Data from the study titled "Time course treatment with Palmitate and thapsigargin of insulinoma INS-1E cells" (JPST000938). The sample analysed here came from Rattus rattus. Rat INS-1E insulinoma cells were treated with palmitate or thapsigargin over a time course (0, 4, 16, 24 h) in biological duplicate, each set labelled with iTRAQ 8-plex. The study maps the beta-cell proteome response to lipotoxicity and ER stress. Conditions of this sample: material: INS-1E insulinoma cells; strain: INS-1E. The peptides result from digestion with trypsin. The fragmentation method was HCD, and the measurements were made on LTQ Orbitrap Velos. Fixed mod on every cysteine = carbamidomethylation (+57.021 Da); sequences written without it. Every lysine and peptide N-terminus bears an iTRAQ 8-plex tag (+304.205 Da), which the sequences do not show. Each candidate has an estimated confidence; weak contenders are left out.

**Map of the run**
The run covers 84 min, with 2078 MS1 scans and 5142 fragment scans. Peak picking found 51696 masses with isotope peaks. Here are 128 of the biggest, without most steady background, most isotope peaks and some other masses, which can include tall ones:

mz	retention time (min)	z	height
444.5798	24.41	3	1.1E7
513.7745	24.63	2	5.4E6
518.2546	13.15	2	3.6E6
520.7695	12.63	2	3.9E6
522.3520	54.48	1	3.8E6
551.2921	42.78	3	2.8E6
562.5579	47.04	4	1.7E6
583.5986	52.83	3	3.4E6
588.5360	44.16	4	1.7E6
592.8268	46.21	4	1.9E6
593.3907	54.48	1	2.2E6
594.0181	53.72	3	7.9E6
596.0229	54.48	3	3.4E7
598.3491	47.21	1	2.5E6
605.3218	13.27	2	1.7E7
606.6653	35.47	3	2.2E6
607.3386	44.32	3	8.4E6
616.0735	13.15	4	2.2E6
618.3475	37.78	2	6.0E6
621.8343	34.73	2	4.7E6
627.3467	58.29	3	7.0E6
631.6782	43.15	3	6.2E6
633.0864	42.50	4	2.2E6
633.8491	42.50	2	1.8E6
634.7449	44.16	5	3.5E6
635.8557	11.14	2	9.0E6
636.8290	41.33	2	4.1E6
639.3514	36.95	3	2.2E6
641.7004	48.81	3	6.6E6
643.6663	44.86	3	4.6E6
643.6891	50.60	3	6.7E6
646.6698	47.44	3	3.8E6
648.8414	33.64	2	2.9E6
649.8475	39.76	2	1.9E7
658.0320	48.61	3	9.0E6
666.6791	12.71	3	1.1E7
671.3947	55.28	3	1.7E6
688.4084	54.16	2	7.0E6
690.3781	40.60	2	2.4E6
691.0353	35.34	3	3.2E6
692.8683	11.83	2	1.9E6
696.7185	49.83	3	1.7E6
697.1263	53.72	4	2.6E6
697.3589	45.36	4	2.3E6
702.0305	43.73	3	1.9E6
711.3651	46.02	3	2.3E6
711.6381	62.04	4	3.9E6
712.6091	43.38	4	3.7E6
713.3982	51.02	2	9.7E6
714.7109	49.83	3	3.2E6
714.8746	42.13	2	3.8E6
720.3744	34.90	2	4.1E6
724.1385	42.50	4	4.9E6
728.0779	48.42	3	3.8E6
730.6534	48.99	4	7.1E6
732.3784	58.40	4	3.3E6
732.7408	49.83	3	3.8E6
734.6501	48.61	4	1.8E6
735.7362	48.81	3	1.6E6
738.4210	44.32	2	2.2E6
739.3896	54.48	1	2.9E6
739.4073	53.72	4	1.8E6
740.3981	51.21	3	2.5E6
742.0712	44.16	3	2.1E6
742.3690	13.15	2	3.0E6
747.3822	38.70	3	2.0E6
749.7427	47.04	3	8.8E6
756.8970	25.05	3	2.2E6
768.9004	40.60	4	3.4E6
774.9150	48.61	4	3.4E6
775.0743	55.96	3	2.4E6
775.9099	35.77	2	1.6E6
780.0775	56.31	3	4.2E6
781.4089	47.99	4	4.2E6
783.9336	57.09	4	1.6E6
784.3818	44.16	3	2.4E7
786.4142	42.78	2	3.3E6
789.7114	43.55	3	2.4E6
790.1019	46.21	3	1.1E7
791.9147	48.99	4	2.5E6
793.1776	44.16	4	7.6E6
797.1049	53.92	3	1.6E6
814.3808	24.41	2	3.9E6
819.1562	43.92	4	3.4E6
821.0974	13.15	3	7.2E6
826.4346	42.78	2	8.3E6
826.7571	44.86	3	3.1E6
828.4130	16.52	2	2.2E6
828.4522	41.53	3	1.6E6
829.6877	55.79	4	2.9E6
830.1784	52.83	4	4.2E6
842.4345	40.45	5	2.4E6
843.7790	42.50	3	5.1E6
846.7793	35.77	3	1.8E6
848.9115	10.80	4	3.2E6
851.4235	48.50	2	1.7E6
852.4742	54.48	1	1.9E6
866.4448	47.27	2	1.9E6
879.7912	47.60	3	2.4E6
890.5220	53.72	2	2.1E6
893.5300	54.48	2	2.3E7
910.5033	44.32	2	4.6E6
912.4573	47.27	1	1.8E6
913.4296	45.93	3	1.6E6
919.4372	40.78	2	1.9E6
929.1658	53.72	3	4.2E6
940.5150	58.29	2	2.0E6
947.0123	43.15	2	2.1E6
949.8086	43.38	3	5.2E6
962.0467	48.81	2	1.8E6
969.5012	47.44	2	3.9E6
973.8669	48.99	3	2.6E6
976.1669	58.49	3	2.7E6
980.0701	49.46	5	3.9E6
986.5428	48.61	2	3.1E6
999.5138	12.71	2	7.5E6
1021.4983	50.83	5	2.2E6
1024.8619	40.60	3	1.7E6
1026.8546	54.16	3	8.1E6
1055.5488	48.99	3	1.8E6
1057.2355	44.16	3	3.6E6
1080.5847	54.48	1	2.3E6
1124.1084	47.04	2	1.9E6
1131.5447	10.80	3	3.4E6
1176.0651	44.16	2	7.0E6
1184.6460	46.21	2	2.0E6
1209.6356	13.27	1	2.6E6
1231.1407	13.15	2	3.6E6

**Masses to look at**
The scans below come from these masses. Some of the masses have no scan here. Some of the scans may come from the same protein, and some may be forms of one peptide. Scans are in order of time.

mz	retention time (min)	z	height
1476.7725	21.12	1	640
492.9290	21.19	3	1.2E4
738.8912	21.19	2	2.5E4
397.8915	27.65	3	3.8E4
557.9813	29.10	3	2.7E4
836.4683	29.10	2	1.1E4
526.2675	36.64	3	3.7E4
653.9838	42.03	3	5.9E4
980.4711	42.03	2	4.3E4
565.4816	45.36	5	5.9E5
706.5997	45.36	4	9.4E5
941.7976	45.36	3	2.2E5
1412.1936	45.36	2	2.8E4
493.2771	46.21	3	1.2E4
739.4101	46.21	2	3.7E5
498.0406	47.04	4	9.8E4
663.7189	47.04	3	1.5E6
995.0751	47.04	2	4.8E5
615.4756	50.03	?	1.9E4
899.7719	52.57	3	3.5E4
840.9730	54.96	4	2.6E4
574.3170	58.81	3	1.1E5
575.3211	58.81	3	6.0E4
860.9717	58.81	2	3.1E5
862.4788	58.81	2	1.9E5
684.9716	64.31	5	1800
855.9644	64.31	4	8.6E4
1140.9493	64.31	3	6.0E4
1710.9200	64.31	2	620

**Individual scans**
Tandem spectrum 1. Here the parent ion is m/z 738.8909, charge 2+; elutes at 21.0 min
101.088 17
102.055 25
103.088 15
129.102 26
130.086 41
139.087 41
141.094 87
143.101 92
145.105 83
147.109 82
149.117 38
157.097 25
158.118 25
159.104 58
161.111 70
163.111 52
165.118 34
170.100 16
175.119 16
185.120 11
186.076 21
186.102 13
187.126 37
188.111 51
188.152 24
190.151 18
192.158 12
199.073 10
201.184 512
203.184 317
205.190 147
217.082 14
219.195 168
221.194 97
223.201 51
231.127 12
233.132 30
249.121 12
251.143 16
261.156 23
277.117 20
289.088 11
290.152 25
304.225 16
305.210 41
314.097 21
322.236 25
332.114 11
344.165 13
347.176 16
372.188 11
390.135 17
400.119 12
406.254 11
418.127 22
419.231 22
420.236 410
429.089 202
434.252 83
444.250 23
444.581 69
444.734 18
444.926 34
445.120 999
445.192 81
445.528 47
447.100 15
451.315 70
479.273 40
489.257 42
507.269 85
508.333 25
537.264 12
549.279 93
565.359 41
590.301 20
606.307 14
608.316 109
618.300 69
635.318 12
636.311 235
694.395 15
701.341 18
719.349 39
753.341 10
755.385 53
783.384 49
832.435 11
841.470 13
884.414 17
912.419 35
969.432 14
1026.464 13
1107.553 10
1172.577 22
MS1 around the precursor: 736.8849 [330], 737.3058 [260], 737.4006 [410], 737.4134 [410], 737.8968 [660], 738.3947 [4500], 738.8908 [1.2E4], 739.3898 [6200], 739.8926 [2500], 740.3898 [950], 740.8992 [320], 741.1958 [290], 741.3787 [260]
Top hit: DSEFEGGK
Match probability: 99%
Source protein: Nuclear pore complex protein Nup88 (Nup88, O08658, Rattus norvegicus)
Matched peaks: 102.055 (Imm-E); 305.210 (whole tag); 420.236 (b1+); 451.315 (y1+); 479.273 (a2+); 489.257 (b2-H2O+); 507.269 (b2+); 508.333 (y2+); 565.359 (y3+); 608.316 (a3+); 618.300 (b3-H2O+); 636.311 (b3+); 694.395 (y4+); 755.385 (a4+); 783.384 (b4+); 841.470 (y5+); 884.414 (a5+); 912.419 (b5+); 969.432 (b6+); 1026.464 (b7+)

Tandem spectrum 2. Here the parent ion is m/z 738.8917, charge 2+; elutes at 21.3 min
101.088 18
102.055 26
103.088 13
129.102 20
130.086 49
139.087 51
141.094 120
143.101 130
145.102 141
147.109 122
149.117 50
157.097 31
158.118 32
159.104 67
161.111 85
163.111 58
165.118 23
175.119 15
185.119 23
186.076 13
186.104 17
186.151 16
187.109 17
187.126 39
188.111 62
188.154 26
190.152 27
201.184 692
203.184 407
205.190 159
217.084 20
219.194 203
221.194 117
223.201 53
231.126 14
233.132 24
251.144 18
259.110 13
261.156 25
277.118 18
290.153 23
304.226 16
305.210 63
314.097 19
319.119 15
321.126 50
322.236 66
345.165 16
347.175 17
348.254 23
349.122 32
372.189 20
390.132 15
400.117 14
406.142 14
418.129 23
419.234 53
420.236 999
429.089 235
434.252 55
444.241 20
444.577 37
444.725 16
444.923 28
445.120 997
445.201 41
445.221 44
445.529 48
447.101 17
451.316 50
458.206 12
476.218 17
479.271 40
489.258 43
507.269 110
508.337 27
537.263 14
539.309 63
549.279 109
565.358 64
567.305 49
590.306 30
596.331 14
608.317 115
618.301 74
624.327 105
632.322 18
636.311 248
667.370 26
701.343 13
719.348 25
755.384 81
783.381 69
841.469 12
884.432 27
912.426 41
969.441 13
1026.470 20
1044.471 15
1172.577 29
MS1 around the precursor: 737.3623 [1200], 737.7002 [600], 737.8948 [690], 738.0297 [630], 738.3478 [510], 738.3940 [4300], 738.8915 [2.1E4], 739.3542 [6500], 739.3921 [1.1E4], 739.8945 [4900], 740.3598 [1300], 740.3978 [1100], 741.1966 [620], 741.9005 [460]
The same precursor as scan 1 and at about the same time. Shared peaks include scan 1's b4+, b5+, b6+, b7+, y1+, y2+, y3+ and y5+.
Top hit: DSEFEGGK
Match probability: 99%
Source protein: Nuclear pore complex protein Nup88 (Nup88, O08658, Rattus norvegicus)
Matched peaks: 102.055 (Imm-E); 305.210 (whole tag); 420.236 (b1+); 451.316 (y1+); 479.271 (a2+); 489.258 (b2-H2O+); 507.269 (b2+); 508.337 (y2+); 565.358 (y3+); 608.317 (a3+); 618.301 (b3-H2O+); 636.311 (b3+); 755.384 (a4+); 783.381 (b4+); 841.469 (y5+); 884.432 (a5+); 912.426 (b5+); 969.441 (b6+); 1026.470 (b7+)

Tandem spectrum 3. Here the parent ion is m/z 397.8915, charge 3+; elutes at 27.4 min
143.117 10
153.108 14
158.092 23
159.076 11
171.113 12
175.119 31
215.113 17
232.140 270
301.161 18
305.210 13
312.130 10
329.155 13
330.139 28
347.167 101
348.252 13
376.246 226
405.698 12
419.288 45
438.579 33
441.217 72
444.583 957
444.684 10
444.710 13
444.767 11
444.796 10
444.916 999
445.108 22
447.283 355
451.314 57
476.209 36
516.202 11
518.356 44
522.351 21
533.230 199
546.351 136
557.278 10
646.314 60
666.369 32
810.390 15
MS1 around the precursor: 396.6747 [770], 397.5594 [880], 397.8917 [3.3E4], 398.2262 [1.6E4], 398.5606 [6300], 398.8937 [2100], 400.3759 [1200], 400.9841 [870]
Top hit: LQLGGEDR
Match probability: 80%
Other possibilities: LQLGEGDR (prob. 10%)
Source protein: Semaphorin 4C (Sema4c, A0A096MJS2, Rattus norvegicus), if the peptide is right
Matched peaks for the leading candidate: 158.092 (y1-NH3+); 175.119 (y1+); 305.210 (whole tag); 476.209 (y4+); 516.202 (y5-NH3+); 518.356 (a2+); 533.230 (y5+); 546.351 (b2+); 646.314 (y6+)

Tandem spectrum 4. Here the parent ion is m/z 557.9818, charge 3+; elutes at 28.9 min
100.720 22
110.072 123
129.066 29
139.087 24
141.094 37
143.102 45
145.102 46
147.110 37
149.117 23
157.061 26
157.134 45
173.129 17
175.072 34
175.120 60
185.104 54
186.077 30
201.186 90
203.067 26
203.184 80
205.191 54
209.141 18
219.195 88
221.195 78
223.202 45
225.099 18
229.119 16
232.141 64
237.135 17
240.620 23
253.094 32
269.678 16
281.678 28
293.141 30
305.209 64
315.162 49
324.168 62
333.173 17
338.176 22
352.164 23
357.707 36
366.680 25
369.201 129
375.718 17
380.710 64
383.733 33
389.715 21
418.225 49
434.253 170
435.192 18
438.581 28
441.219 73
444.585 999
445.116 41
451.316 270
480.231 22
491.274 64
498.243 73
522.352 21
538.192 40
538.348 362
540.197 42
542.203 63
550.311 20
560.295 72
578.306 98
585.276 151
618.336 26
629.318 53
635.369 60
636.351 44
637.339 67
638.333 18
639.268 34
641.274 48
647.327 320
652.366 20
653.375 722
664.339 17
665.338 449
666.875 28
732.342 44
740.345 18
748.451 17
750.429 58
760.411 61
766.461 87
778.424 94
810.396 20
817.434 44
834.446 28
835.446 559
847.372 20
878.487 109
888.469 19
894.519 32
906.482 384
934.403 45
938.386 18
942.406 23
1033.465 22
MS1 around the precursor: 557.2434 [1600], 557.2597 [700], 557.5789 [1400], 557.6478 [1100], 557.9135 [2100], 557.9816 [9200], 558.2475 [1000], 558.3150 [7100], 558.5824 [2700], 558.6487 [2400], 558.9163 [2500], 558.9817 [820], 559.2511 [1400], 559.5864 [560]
Top hit: EGSSIGAIDSK
Match probability: 99%
Source protein: Citrate synthase, mitochondrial (Cs, Q8VHF5, Rattus norvegicus)
Matched peaks: 129.066 (internal GA); 157.061 (internal SS-H2O); 175.072 (internal SS); 203.067 (internal DS); 229.119 (internal ID); 269.678 (y2++); 305.209 (whole tag); 383.733 (y4++); 434.253 (b1+); 451.316 (y1+); 491.274 (b2+); 538.348 (y2+); 550.311 (a3+); 560.295 (b3-H2O+); 578.306 (b3+); 635.369 (y3-H2O+); 636.351 (y3-NH3+); 637.339 (a4+); 638.333 (a4+ M+1); 647.327 (b4-H2O+); 653.375 (y3+); 665.338 (b4+); 748.451 (y4-H2O+); 750.429 (a5+); 760.411 (b5-H2O+); 766.461 (y4+); 778.424 (b5+); 817.434 (b6-H2O+); 835.446 (b6+); 878.487 (a7+); 888.469 (b7-H2O+); 894.519 (y6+); 906.482 (b7+)

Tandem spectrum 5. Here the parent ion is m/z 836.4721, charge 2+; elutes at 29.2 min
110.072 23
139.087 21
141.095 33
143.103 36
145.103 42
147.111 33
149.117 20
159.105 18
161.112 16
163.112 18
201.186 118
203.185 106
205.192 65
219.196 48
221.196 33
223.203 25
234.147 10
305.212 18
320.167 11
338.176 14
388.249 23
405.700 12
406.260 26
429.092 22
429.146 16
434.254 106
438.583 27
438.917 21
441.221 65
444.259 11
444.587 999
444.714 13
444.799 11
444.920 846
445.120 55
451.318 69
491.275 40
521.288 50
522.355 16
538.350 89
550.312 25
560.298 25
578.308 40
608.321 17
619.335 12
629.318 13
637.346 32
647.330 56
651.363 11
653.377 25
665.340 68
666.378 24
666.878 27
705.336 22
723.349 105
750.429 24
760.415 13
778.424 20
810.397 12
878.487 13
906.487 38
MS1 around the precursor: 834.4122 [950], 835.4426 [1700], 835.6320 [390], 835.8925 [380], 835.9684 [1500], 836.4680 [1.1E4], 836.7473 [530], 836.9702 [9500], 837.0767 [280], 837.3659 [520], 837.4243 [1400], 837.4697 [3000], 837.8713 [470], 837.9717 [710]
Same neutral mass as scan 4, at another charge and at about the same time. The peaks in common include that scan's b2+, b3+, b4+, b5+, b7+, y1+, y2+ and y3+.
Top hit: EGSSIGAIDSK
Match probability: 99%
Source protein: Citrate synthase, mitochondrial (Cs, Q8VHF5, Rattus norvegicus)
Matched peaks: 305.212 (whole tag); 406.260 (a1+); 434.254 (b1+); 451.318 (y1+); 491.275 (b2+); 538.350 (y2+); 550.312 (a3+); 560.298 (b3-H2O+); 578.308 (b3+); 637.346 (a4+); 647.330 (b4-H2O+); 653.377 (y3+); 665.340 (b4+); 750.429 (a5+); 760.415 (b5-H2O+); 778.424 (b5+); 878.487 (a7+); 906.487 (b7+)

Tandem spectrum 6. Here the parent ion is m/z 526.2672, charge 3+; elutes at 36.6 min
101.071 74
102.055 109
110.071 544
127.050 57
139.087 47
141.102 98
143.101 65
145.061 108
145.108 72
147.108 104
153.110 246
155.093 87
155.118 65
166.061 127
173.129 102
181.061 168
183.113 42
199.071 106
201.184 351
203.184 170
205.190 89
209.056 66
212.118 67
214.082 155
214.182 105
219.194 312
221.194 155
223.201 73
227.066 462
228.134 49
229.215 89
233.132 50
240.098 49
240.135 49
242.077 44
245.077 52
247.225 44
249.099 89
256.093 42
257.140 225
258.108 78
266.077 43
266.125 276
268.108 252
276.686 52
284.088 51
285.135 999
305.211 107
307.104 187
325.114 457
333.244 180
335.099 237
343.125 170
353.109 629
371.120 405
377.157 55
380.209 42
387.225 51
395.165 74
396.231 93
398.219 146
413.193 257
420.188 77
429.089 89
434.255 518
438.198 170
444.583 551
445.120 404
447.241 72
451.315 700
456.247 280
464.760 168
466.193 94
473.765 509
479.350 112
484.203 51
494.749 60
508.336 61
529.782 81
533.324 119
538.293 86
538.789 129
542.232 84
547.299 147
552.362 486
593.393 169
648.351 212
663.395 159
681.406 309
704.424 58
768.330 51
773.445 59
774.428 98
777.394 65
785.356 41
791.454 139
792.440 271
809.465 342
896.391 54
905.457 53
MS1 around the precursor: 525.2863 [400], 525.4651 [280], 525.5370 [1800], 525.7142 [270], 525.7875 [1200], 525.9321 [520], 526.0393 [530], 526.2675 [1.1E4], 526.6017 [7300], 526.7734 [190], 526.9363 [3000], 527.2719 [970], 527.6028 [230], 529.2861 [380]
Top hit: no reliable match

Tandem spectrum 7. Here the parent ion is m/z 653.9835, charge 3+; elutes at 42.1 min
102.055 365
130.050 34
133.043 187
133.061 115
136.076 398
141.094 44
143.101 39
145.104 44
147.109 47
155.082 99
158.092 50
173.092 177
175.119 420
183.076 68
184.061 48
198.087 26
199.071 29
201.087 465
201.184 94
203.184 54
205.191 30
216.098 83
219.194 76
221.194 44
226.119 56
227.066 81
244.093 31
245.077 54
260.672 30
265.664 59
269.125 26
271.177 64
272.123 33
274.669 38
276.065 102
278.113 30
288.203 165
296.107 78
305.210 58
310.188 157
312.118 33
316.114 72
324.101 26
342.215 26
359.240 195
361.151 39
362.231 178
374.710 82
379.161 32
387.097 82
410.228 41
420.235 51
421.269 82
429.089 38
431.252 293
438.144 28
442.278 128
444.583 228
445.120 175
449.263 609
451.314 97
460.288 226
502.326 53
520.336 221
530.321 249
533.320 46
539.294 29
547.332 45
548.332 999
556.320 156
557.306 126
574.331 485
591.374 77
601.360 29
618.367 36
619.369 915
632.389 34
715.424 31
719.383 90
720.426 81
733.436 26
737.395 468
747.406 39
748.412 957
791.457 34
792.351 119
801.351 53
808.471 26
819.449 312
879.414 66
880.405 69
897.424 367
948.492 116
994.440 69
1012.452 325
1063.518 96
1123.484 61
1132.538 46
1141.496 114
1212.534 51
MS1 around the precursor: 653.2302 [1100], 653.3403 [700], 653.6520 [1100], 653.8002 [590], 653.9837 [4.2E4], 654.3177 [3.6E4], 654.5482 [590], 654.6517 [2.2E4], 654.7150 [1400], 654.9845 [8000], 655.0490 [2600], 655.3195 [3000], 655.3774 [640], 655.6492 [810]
Top hit: GSVAEAEDCYNTALR
Match probability: 99%
Source protein: UDP-N-acetylglucosamine--peptide N-acetylglucosaminyltransferase 110 kDa subunit (Ogt, P56558, Rattus norvegicus)
Matched peaks: 102.055 (Imm-E); 133.043 (Imm-C(cam)); 136.076 (Imm-Y); 155.082 (internal TA-H2O); 158.092 (y1-NH3+); 173.092 (internal TA); 175.119 (y1+); 183.076 (internal AE-H2O); 198.087 (internal NT-H2O); 201.087 (internal AE); 216.098 (internal NT); 227.066 (internal ED-H2O); 245.077 (internal ED); 271.177 (y2-NH3+); 272.123 (internal AEA); 276.065 (internal DC); 278.113 (internal YN); 288.203 (y2+); 296.107 (internal CY-CO); 305.210 (whole tag); 316.114 (internal AED); 324.101 (internal CY); 342.215 (y3-NH3+); 359.240 (y3+); 361.151 (internal YNT-H2O); 362.231 (b1+); 379.161 (internal YNT); 421.269 (a2+); 431.252 (b2-H2O+); 438.144 (internal CYN); 442.278 (y4-H2O+); 449.263 (b2+); 460.288 (y4+); 520.336 (a3+); 530.321 (b3-H2O+); 548.332 (b3+); 556.320 (y5-H2O+); 557.306 (y5-NH3+); 574.331 (y5+); 591.374 (a4+); 601.360 (b4-H2O+); 619.369 (b4+); 719.383 (y6-H2O+); 720.426 (a5+); 737.395 (y6+); 748.412 (b5+); 791.457 (a6+); 819.449 (b6+); 879.414 (y7-H2O+); 880.405 (y7-NH3+); 897.424 (y7+); 948.492 (b7+); 994.440 (y8-H2O+); 1012.452 (y8+); 1063.518 (b8+); 1123.484 (y9-H2O+); 1141.496 (y9+); 1212.534 (y10+)

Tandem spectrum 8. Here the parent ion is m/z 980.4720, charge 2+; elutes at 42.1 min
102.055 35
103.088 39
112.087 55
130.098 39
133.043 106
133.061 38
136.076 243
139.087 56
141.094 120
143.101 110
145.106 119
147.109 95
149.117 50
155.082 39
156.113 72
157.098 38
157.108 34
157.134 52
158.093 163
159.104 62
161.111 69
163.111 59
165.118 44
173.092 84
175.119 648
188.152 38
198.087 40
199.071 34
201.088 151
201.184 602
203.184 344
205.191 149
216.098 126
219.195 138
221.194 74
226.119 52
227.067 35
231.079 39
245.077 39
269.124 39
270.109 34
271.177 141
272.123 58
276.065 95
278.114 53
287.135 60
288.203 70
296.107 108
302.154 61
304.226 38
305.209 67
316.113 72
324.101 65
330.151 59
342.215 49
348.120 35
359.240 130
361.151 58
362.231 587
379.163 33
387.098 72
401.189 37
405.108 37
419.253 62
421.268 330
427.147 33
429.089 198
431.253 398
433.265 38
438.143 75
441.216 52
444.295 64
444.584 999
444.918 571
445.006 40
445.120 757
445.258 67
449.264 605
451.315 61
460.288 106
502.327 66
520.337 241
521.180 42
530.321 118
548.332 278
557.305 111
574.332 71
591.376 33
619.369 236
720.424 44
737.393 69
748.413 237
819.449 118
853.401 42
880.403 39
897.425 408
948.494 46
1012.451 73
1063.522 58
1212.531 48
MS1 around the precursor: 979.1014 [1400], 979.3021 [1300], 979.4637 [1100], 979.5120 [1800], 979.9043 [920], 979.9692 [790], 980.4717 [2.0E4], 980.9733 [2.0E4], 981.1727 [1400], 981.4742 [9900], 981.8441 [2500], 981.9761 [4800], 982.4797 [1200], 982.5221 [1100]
Same neutral mass as scan 7, at another charge and at about the same time. The peaks in common include scan 7's y2+, y3+, y4+, y5+, y6+, y7+, y8+ and y10+.
Top hit: GSVAEAEDCYNTALR
Match probability: 99%
Source protein: UDP-N-acetylglucosamine--peptide N-acetylglucosaminyltransferase 110 kDa subunit (Ogt, P56558, Rattus norvegicus)
Matched peaks: 102.055 (Imm-E); 112.087 (Imm-R-NH3); 133.043 (Imm-C(cam)); 136.076 (Imm-Y); 155.082 (internal TA-H2O); 157.108 (y1-H2O+); 158.093 (y1-NH3+); 173.092 (internal TA); 175.119 (y1+); 198.087 (internal NT-H2O); 201.088 (internal AE); 216.098 (internal NT); 227.067 (internal ED-H2O); 245.077 (internal ED); 269.124 (internal NTA-H2O); 271.177 (y2-NH3+); 272.123 (internal AEA); 276.065 (internal DC); 278.114 (internal YN); 287.135 (internal NTA); 288.203 (y2+); 296.107 (internal CY-CO); 305.209 (whole tag); 316.113 (internal AED); 324.101 (internal CY); 342.215 (y3-NH3+); 359.240 (y3+); 361.151 (internal YNT-H2O); 362.231 (b1+); 379.163 (internal YNT); 387.098 (internal EDC-H2O); 405.108 (internal EDC); 421.268 (a2+); 431.253 (b2-H2O+); 438.143 (internal CYN); 449.264 (b2+); 460.288 (y4+); 520.337 (a3+); 530.321 (b3-H2O+); 548.332 (b3+); 557.305 (y5-NH3+); 574.332 (y5+); 591.376 (a4+); 619.369 (b4+); 720.424 (a5+); 737.393 (y6+); 748.413 (b5+); 819.449 (b6+); 880.403 (y7-NH3+); 897.425 (y7+); 948.494 (b7+); 1012.451 (y8+); 1063.522 (b8+); 1212.531 (y10+)

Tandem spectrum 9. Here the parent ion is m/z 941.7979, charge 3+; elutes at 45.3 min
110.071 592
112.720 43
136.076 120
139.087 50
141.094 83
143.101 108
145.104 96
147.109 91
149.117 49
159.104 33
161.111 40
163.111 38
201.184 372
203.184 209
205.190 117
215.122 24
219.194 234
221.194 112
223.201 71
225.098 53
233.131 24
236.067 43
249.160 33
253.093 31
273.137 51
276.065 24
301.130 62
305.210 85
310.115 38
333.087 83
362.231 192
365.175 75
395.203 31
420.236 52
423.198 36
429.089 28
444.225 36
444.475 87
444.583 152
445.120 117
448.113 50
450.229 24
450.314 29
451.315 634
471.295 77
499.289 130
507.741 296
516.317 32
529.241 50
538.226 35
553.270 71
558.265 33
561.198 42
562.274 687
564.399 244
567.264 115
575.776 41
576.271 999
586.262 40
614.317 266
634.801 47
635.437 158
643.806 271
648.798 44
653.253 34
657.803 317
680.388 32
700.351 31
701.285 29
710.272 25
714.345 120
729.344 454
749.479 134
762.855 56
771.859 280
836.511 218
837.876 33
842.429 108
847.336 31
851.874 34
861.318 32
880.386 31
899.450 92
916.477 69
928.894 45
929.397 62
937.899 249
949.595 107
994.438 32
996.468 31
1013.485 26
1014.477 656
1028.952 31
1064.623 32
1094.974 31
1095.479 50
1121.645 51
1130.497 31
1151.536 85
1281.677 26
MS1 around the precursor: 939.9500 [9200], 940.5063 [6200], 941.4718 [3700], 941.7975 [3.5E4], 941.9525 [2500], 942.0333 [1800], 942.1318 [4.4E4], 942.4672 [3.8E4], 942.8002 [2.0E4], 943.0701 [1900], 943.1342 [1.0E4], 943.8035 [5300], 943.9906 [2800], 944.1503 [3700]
Top hit: GHDDLGDHYLDCGDLSNALK
Match probability: 99%
Source protein: COP9 signalosome complex subunit 1 (Gps1, P97834, Rattus norvegicus)
Matched peaks: 110.071 (Imm-H); 136.076 (Imm-Y); 225.098 (internal HD-CO); 253.093 (internal HD); 273.137 (internal HY-CO); 276.065 (internal DC); 301.130 (internal HY); 305.210 (whole tag); 310.115 (internal GDH); 333.087 (internal DCG); 362.231 (b1+); 365.175 (b4++); 423.198 (internal LGDH); 448.113 (internal DCGD); 450.229 (b6++); 451.315 (y1+); 471.295 (a2+); 499.289 (b2+); 507.741 (b7++); 529.241 (internal DHYL); 564.399 (y2+); 567.264 (b8-H2O++); 576.271 (b8++); 614.317 (b3+); 635.437 (y3+); 648.798 (b9-H2O++); 657.803 (b9++); 714.345 (b10++); 729.344 (b4+); 749.479 (y4+); 762.855 (b11-H2O++); 771.859 (b11++); 836.511 (y5+); 842.429 (b5+); 851.874 (b12++); 880.386 (b13++); 899.450 (b6+); 928.894 (b14-H2O++); 929.397 (b14-H2O++ M+1); 937.899 (b14++); 949.595 (y6+); 994.438 (b15++); 996.468 (b7-H2O+); 1014.477 (b7+); 1028.952 (b16-H2O++); 1064.623 (y7+); 1094.974 (b17++); 1095.479 (b17++ M+1); 1121.645 (y8+); 1130.497 (b18++); 1151.536 (b8+); 1281.677 (y9+)

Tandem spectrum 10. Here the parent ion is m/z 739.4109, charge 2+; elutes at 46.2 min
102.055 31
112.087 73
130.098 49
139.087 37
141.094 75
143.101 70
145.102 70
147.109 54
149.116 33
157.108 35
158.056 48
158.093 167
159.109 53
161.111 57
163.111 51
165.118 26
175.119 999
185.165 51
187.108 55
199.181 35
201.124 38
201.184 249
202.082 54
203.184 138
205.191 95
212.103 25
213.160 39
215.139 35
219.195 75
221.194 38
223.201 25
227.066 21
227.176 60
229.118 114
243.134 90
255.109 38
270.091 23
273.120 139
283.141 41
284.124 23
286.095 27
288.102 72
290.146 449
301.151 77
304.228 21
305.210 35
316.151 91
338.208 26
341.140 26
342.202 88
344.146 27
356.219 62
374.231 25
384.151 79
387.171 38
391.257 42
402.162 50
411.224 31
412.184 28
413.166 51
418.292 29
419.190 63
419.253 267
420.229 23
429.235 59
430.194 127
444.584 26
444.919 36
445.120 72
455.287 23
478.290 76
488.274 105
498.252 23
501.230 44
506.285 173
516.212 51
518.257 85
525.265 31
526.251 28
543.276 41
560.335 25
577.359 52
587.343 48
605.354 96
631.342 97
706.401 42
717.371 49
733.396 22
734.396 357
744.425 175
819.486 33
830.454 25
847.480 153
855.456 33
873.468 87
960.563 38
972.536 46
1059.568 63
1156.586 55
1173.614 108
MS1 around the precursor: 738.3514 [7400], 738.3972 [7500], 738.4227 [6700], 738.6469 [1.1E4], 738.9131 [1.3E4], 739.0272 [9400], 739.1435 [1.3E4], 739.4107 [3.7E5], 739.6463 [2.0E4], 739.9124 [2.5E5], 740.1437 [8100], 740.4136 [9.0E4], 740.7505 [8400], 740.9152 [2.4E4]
Top hit: NSVELLVEDR
Match probability: 99%
Source protein: Filamin B (Flnb, A0A0G2JXT8, Rattus norvegicus)
Matched peaks: 102.055 (Imm-E); 112.087 (Imm-R-NH3); 157.108 (y1-H2O+); 158.093 (y1-NH3+); 175.119 (y1+); 185.165 (internal LV-CO); 187.108 (internal SV); 199.181 (internal LL-CO); 201.124 (internal VE-CO); 213.160 (internal LV); 215.139 (internal EL-CO); 227.176 (internal LL); 229.118 (internal VE); 243.134 (internal EL); 273.120 (y2-NH3+); 290.146 (y2+); 305.210 (whole tag); 316.151 (internal SVE); 338.208 (internal ELL-H2O); 342.202 (internal VEL); 344.146 (internal VED); 356.219 (internal ELL); 391.257 (a1+); 402.162 (y3-NH3+); 419.190 (y3+); 419.253 (b1+); 429.235 (internal SVEL); 455.287 (internal VELL); 478.290 (a2+); 488.274 (b2-H2O+); 501.230 (y4-NH3+); 506.285 (b2+); 518.257 (y4+); 577.359 (a3+); 587.343 (b3-H2O+); 605.354 (b3+); 631.342 (y5+); 706.401 (a4+); 717.371 (b4-NH3+); 734.396 (b4+); 744.425 (y6+); 819.486 (a5+); 830.454 (b5-NH3+); 847.480 (b5+); 855.456 (y7-H2O+); 873.468 (y7+); 960.563 (b6+); 972.536 (y8+); 1059.568 (y9+)

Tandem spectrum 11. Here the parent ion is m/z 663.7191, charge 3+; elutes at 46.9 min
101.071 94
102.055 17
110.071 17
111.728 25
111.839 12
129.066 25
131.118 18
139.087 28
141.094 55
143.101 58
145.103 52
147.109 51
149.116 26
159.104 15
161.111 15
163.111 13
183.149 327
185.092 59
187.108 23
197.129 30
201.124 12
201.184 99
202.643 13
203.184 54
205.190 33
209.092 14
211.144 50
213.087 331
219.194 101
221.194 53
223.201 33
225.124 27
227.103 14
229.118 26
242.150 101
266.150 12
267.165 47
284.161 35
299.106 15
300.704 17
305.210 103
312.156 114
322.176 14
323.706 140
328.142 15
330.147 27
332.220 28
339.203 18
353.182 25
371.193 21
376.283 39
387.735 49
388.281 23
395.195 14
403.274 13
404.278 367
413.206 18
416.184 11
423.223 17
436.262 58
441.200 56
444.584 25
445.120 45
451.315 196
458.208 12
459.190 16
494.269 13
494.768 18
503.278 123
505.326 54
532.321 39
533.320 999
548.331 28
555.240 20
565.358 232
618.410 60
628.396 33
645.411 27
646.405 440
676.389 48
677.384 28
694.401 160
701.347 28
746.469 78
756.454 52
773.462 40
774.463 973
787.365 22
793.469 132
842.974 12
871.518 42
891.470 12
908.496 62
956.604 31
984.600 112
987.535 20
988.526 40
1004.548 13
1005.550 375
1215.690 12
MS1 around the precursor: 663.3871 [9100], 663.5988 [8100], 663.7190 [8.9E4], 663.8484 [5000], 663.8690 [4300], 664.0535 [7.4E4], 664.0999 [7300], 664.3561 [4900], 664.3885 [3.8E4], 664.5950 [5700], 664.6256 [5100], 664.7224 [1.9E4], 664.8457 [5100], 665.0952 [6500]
Top hit: VEIQPLPDVENK
Match probability: 99%
Source protein: MAP7 domain-containing protein 2 (Map7d2, D4A4L4, Rattus norvegicus)
Matched peaks: 101.071 (Imm-Q); 102.055 (Imm-E); 183.149 (internal PL-CO); 185.092 (internal PD-CO); 201.124 (internal VE-CO); 211.144 (internal PL); 213.087 (internal PD); 229.118 (internal VE); 242.150 (internal IQ); 305.210 (whole tag); 312.156 (internal PDV); 339.203 (internal IQP); 353.182 (internal EIQ-H2O); 371.193 (internal EIQ); 376.283 (a1+); 404.278 (b1+); 423.223 (internal PLPD); 441.200 (internal PDVE); 451.315 (y1+); 494.269 (y6-H2O++); 494.768 (y6-NH3++); 503.278 (y6++); 505.326 (a2+); 533.320 (b2+); 548.331 (y2-NH3+); 555.240 (internal PDVEN); 565.358 (y2+); 618.410 (a3+); 628.396 (b3-H2O+); 646.405 (b3+); 676.389 (y3-H2O+); 677.384 (y3-H2O+ M+1); 694.401 (y3+); 746.469 (a4+); 756.454 (b4-H2O+); 774.463 (b4+); 793.469 (y4+); 871.518 (b5+); 891.470 (y5-NH3+); 908.496 (y5+); 956.604 (a6+); 984.600 (b6+); 987.535 (y6-H2O+); 988.526 (y6-NH3+); 1005.550 (y6+); 1215.690 (y8+)

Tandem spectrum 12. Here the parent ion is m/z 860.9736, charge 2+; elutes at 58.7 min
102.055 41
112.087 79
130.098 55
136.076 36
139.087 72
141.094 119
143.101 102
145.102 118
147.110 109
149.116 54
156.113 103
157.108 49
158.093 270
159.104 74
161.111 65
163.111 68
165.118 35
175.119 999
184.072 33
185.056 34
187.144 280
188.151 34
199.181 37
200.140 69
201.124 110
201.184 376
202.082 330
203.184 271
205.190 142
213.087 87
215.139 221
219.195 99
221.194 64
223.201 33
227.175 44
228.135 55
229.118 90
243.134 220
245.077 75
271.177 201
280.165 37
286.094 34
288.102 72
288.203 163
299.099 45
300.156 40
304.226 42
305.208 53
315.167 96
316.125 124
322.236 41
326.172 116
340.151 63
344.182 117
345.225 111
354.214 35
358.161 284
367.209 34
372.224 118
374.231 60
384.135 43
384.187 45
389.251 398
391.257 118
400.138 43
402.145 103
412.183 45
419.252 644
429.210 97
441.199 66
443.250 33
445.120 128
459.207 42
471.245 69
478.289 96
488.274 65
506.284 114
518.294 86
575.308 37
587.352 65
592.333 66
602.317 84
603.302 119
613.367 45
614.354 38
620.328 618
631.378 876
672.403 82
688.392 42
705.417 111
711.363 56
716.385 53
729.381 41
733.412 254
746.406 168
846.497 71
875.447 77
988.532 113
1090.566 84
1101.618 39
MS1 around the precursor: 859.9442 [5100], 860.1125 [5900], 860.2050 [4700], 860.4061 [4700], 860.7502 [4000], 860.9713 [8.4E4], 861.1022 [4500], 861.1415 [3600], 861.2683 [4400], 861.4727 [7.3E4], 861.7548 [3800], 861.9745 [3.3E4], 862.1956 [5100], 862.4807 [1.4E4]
Top hit: NSNILEDLETLR
Match probability: 99%
Source protein: Coatomer subunit delta (Arcn1, Q66H80, Rattus norvegicus)
Matched peaks: 102.055 (Imm-E); 112.087 (Imm-R-NH3); 157.108 (y1-H2O+); 158.093 (y1-NH3+); 175.119 (y1+); 184.072 (internal SN-H2O); 187.144 (internal TL-CO); 188.151 (internal TL-CO M+1); 199.181 (internal IL-CO); 200.140 (internal NI-CO); 201.124 (internal DL-CO); 202.082 (internal SN); 215.139 (internal TL); 227.175 (internal IL); 228.135 (internal NI); 229.118 (internal DL); 243.134 (internal LE); 245.077 (internal ED); 271.177 (y2-NH3+); 288.203 (y2+); 305.208 (whole tag); 315.167 (internal SNI); 326.172 (internal LET-H2O); 340.151 (internal LED-H2O); 344.182 (internal LET); 358.161 (internal LED); 372.224 (y3-NH3+); 389.251 (y3+); 391.257 (a1+); 419.252 (b1+); 459.207 (internal DLET); 471.245 (internal ILED); 478.289 (a2+); 488.274 (b2-H2O+); 506.284 (b2+); 518.294 (y4+); 592.333 (a3+); 602.317 (b3-H2O+); 603.302 (b3-NH3+); 613.367 (y5-H2O+); 614.354 (y5-NH3+); 620.328 (b3+); 631.378 (y5+); 705.417 (a4+); 716.385 (b4-NH3+); 729.381 (y6-NH3+); 733.412 (b4+); 746.406 (y6+); 846.497 (b5+); 875.447 (y7+); 988.532 (y8+); 1090.566 (b7+); 1101.618 (y9+)

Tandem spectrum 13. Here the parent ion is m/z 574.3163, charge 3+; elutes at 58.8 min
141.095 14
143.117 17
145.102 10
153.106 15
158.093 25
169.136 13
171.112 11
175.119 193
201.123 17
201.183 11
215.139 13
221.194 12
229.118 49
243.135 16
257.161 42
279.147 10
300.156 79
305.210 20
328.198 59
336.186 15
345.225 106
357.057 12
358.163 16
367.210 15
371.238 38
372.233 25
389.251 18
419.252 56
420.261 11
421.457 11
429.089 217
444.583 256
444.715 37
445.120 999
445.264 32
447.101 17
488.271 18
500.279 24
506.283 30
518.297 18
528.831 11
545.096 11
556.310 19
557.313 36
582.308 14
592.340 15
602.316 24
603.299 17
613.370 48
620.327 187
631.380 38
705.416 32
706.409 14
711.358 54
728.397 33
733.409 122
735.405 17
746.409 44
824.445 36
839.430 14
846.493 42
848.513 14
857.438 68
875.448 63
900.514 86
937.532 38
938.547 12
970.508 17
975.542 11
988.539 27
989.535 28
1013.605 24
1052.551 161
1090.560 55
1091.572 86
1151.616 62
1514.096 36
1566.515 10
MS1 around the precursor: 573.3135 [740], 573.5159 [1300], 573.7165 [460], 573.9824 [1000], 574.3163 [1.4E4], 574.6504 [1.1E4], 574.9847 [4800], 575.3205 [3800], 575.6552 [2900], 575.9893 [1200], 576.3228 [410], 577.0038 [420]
The same neutral mass as scan 12, in a different charge state and at about the same time. Recurring here: scan 12's b7+, y1+, y3+, y4+, y5+, y6+, y7+ and y8+.
Top hit: NSNILEDLETLR
Match probability: 99%
Source protein: Coatomer subunit delta (Arcn1, Q66H80, Rattus norvegicus)
Matched peaks: 158.093 (y1-NH3+); 175.119 (y1+); 305.210 (whole tag); 358.163 (internal LED); 371.238 (y3-H2O+); 372.233 (y3-NH3+); 389.251 (y3+); 419.252 (b1+); 420.261 (b1+ M+1); 488.271 (b2-H2O+); 500.279 (y4-H2O+); 506.283 (b2+); 518.297 (y4+); 592.340 (a3+); 602.316 (b3-H2O+); 603.299 (b3-NH3+); 613.370 (y5-H2O+); 620.327 (b3+); 631.380 (y5+); 705.416 (a4+); 706.409 (a4+ M+1); 728.397 (y6-H2O+); 733.409 (b4+); 746.409 (y6+); 846.493 (b5+); 857.438 (y7-H2O+); 875.448 (y7+); 970.508 (y8-H2O+); 975.542 (b6+); 988.539 (y8+); 989.535 (y8+ M+1); 1090.560 (b7+)

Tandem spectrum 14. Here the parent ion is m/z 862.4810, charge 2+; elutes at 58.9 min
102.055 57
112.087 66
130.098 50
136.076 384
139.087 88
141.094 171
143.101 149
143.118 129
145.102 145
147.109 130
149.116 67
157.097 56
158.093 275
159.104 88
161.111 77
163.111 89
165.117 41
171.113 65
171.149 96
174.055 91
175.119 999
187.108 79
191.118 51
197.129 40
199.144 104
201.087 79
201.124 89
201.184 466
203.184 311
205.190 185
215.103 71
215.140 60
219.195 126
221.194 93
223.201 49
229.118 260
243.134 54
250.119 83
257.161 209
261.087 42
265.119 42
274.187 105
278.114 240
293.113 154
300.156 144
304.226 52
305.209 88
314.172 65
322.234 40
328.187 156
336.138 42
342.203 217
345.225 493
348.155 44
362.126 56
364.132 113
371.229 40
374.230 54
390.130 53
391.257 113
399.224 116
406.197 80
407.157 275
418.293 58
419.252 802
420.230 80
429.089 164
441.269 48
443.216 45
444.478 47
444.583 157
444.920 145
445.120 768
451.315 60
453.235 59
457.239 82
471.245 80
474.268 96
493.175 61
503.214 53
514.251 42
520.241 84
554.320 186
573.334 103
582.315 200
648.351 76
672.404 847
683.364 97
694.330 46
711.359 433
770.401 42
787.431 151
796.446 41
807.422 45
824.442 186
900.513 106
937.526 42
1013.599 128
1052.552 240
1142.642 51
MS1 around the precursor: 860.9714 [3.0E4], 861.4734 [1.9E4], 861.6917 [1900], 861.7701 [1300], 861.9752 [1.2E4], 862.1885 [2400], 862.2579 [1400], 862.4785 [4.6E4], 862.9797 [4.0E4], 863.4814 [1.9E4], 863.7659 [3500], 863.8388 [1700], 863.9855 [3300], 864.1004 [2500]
Top hit: NYELLDVVEAVR
Match probability: 99%
Source protein: RBR-type E3 ubiquitin transferase (Rnf31, E9PU29, Rattus norvegicus)
Matched peaks: 102.055 (Imm-E); 112.087 (Imm-R-NH3); 136.076 (Imm-Y); 143.118 (internal AV-CO); 158.093 (y1-NH3+); 171.113 (internal AV); 171.149 (internal VV-CO); 175.119 (y1+); 187.108 (internal DV-CO); 199.144 (internal VV); 201.087 (internal EA); 201.124 (internal LD-CO); 215.103 (internal DV); 215.140 (internal EL-CO); 229.118 (internal LD); 243.134 (internal EL); 257.161 (y2-NH3+); 265.119 (internal YE-CO); 274.187 (y2+); 293.113 (internal YE); 300.156 (internal VEA); 305.209 (whole tag); 314.172 (internal DVV); 328.187 (internal LDV); 342.203 (internal LLD); 345.225 (y3+); 391.257 (a1+); 399.224 (internal VVEA); 406.197 (internal YEL); 419.252 (b1+); 441.269 (internal LLDV); 443.216 (internal DVVE); 457.239 (y4-NH3+); 471.245 (internal ELLD); 474.268 (y4+); 554.320 (a2+); 573.334 (y5+); 582.315 (b2+); 672.404 (y6+); 683.364 (a3+); 694.330 (b3-NH3+); 711.359 (b3+); 770.401 (y7-NH3+); 787.431 (y7+); 796.446 (a4+); 807.422 (b4-NH3+); 824.442 (b4+); 900.513 (y8+); 937.526 (b5+); 1013.599 (y9+); 1052.552 (b6+); 1142.642 (y10+)

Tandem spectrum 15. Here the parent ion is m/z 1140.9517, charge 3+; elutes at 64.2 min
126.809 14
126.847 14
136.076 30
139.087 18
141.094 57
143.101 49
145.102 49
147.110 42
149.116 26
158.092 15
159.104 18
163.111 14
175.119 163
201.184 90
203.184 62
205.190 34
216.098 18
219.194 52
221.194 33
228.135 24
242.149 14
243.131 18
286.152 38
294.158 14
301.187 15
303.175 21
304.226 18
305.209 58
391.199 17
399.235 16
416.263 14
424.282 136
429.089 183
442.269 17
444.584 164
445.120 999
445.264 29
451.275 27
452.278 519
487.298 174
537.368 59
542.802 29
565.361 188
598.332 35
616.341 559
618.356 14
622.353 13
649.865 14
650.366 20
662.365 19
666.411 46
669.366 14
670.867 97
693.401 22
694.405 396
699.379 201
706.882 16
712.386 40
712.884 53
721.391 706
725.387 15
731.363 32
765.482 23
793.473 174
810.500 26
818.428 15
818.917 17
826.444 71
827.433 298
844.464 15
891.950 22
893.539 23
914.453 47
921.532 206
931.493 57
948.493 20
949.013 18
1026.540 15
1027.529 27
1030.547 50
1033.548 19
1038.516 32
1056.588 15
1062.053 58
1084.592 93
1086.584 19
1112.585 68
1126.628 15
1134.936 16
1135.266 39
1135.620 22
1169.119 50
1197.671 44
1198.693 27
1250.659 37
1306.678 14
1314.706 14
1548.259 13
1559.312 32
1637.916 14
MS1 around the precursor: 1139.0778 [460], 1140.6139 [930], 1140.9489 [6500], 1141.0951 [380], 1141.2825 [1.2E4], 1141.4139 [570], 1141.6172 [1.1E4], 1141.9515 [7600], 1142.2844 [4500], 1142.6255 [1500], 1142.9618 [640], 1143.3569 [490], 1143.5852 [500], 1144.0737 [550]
Top hit: FLEVQYLTGGLIEPDTPGRVSLDEALQR
Match probability: 99%
Source protein: Plectin (Plec, P30427, Rattus norvegicus)
Matched peaks: 136.076 (Imm-Y); 158.092 (y1-NH3+); 175.119 (y1+); 216.098 (internal TGG); 228.135 (internal VQ); 242.149 (internal LQ); 243.131 (internal LE); 286.152 (y2-NH3+); 303.175 (y2+); 305.209 (whole tag); 391.199 (internal VQY); 399.235 (y3-NH3+); 416.263 (y3+); 424.282 (a1+); 452.278 (b1+); 487.298 (y4+); 537.368 (a2+); 565.361 (b2+); 598.332 (y5-H2O+); 616.341 (y5+); 622.353 (y11++); 662.365 (y12-NH3++); 666.411 (a3+); 670.867 (y12++); 694.405 (b3+); 712.386 (y13-H2O++); 712.884 (y13-NH3++); 721.391 (y13++); 731.363 (y6+); 765.482 (a4+); 793.473 (b4+); 818.428 (y15-H2O++); 818.917 (y15-NH3++); 826.444 (y7-H2O+); 827.433 (y15++); 844.464 (y7+); 891.950 (y16++); 893.539 (a5+); 914.453 (y8-NH3+); 921.532 (b5+); 931.493 (y8+); 948.493 (y17++); 1030.547 (y9+); 1033.548 (y19++); 1056.588 (a6+); 1062.053 (y20++); 1084.592 (b6+); 1112.585 (y21++); 1134.936 (prec-H2O+++); 1135.266 (prec-NH3+++); 1135.620 (prec-NH3+++ M+1); 1169.119 (y22++); 1197.671 (b7+); 1198.693 (b7+ M+1); 1250.659 (y23++); 1314.706 (y24++)

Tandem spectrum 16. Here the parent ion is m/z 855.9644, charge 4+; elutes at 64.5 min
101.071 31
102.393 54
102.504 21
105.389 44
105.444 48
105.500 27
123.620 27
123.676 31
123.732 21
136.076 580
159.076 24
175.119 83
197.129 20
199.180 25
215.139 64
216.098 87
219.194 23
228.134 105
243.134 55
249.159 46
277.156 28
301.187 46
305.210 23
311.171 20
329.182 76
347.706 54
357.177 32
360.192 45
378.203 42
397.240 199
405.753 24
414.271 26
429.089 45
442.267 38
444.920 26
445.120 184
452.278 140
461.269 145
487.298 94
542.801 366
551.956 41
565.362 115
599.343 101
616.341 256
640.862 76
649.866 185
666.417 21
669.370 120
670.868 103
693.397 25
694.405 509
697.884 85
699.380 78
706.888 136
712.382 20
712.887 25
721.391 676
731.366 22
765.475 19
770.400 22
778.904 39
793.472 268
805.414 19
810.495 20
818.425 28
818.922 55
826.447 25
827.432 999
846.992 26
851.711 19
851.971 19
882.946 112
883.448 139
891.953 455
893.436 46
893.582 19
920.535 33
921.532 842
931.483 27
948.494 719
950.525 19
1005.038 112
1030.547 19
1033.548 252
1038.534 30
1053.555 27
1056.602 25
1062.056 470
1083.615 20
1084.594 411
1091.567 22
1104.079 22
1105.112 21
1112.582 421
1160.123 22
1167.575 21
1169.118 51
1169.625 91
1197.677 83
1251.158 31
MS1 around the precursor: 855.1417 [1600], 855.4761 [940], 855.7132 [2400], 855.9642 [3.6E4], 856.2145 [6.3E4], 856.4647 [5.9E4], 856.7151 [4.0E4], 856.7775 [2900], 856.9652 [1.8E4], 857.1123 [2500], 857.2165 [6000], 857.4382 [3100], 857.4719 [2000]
Same neutral mass as scan 15, at another charge and at about the same time. Shared peaks include that scan's y13++, y15++, y16++, y17++, y19++, y20++, y21++ and y22++.
Top hit: FLEVQYLTGGLIEPDTPGRVSLDEALQR
Match probability: 99%
Source protein: Plectin (Plec, P30427, Rattus norvegicus)
Matched peaks: 101.071 (Imm-Q); 136.076 (Imm-Y); 159.076 (internal TG); 175.119 (y1+); 197.129 (internal LT-H2O); 215.139 (internal LT); 216.098 (internal TGG); 228.134 (internal VQ); 243.134 (internal LE); 249.159 (internal YL-CO); 277.156 (internal YL); 305.210 (whole tag); 329.182 (internal LTGG); 357.177 (internal EVQ); 360.192 (internal YLT-H2O); 378.203 (internal YLT); 452.278 (b1+); 487.298 (y4+); 551.956 (y15+++); 565.362 (b2+); 616.341 (y5+); 666.417 (a3+); 670.868 (y12++); 694.405 (b3+); 712.382 (y13-H2O++); 712.887 (y13-H2O++ M+1); 721.391 (y13++); 731.366 (y6+); 765.475 (a4+); 770.400 (y14-NH3++); 778.904 (y14++); 793.472 (b4+); 818.425 (y15-H2O++); 818.922 (y15-NH3++); 826.447 (y7-H2O+); 827.432 (y15++); 851.711 (prec-NH3++++); 851.971 (prec-NH3++++ M+1); 882.946 (y16-H2O++); 883.448 (y16-NH3++); 891.953 (y16++); 921.532 (b5+); 931.483 (y8+); 948.494 (y17++); 1005.038 (y18++); 1030.547 (y9+); 1033.548 (y19++); 1053.555 (y20-NH3++); 1056.602 (a6+); 1062.056 (y20++); 1084.594 (b6+); 1104.079 (y21-NH3++); 1112.582 (y21++); 1160.123 (y22-H2O++); 1169.118 (y22++); 1169.625 (y10-NH3+); 1197.677 (b7+)

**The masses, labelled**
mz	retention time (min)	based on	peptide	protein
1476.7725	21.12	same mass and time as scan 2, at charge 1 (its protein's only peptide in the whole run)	DSEFEGGK	Nup88 (rests on one peptide)
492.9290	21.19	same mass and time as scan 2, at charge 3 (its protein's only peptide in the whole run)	DSEFEGGK	Nup88 (rests on one peptide)
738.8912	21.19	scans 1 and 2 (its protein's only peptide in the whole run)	DSEFEGGK	Nup88 (rests on one peptide)
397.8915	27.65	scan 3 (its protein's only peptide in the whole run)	LQLGGEDR (uncertain)	Sema4c, if the peptide is right (rests on one peptide)
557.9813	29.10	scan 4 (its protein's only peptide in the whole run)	EGSSIGAIDSK	Cs (rests on one peptide)
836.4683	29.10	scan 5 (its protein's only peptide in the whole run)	EGSSIGAIDSK	Cs (rests on one peptide)
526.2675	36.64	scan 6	not assigned	-
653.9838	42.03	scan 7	GSVAEAEDCYNTALR	Ogt
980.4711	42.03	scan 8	GSVAEAEDCYNTALR	Ogt
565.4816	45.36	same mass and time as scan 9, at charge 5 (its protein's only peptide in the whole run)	GHDDLGDHYLDCGDLSNALK	Gps1 (rests on one peptide)
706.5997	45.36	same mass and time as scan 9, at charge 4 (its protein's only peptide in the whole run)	GHDDLGDHYLDCGDLSNALK	Gps1 (rests on one peptide)
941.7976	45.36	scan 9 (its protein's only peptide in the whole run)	GHDDLGDHYLDCGDLSNALK	Gps1 (rests on one peptide)
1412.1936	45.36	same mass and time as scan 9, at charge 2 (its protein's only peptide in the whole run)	GHDDLGDHYLDCGDLSNALK	Gps1 (rests on one peptide)
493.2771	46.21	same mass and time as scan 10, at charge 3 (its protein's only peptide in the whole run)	NSVELLVEDR	Flnb (rests on one peptide)
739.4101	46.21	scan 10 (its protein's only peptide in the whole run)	NSVELLVEDR	Flnb (rests on one peptide)
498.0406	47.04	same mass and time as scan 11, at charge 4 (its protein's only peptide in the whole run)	VEIQPLPDVENK	Map7d2 (rests on one peptide)
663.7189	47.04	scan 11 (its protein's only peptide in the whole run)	VEIQPLPDVENK	Map7d2 (rests on one peptide)
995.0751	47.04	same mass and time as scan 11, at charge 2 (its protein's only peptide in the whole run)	VEIQPLPDVENK	Map7d2 (rests on one peptide)
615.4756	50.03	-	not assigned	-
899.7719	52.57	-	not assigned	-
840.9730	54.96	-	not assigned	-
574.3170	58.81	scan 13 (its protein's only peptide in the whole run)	NSNILEDLETLR	Arcn1 (rests on one peptide)
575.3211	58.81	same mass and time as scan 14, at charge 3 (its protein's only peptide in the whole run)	NYELLDVVEAVR	Rnf31 (rests on one peptide)
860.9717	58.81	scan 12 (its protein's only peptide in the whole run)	NSNILEDLETLR	Arcn1 (rests on one peptide)
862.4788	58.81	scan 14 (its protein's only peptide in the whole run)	NYELLDVVEAVR	Rnf31 (rests on one peptide)
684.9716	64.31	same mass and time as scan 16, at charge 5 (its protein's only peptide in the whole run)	FLEVQYLTGGLIEPDTPGRVSLDEALQR	Plec (rests on one peptide)
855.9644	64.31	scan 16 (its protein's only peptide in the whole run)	FLEVQYLTGGLIEPDTPGRVSLDEALQR	Plec (rests on one peptide)
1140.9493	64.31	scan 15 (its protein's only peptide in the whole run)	FLEVQYLTGGLIEPDTPGRVSLDEALQR	Plec (rests on one peptide)
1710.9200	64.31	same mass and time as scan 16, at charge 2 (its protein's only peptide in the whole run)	FLEVQYLTGGLIEPDTPGRVSLDEALQR	Plec (rests on one peptide)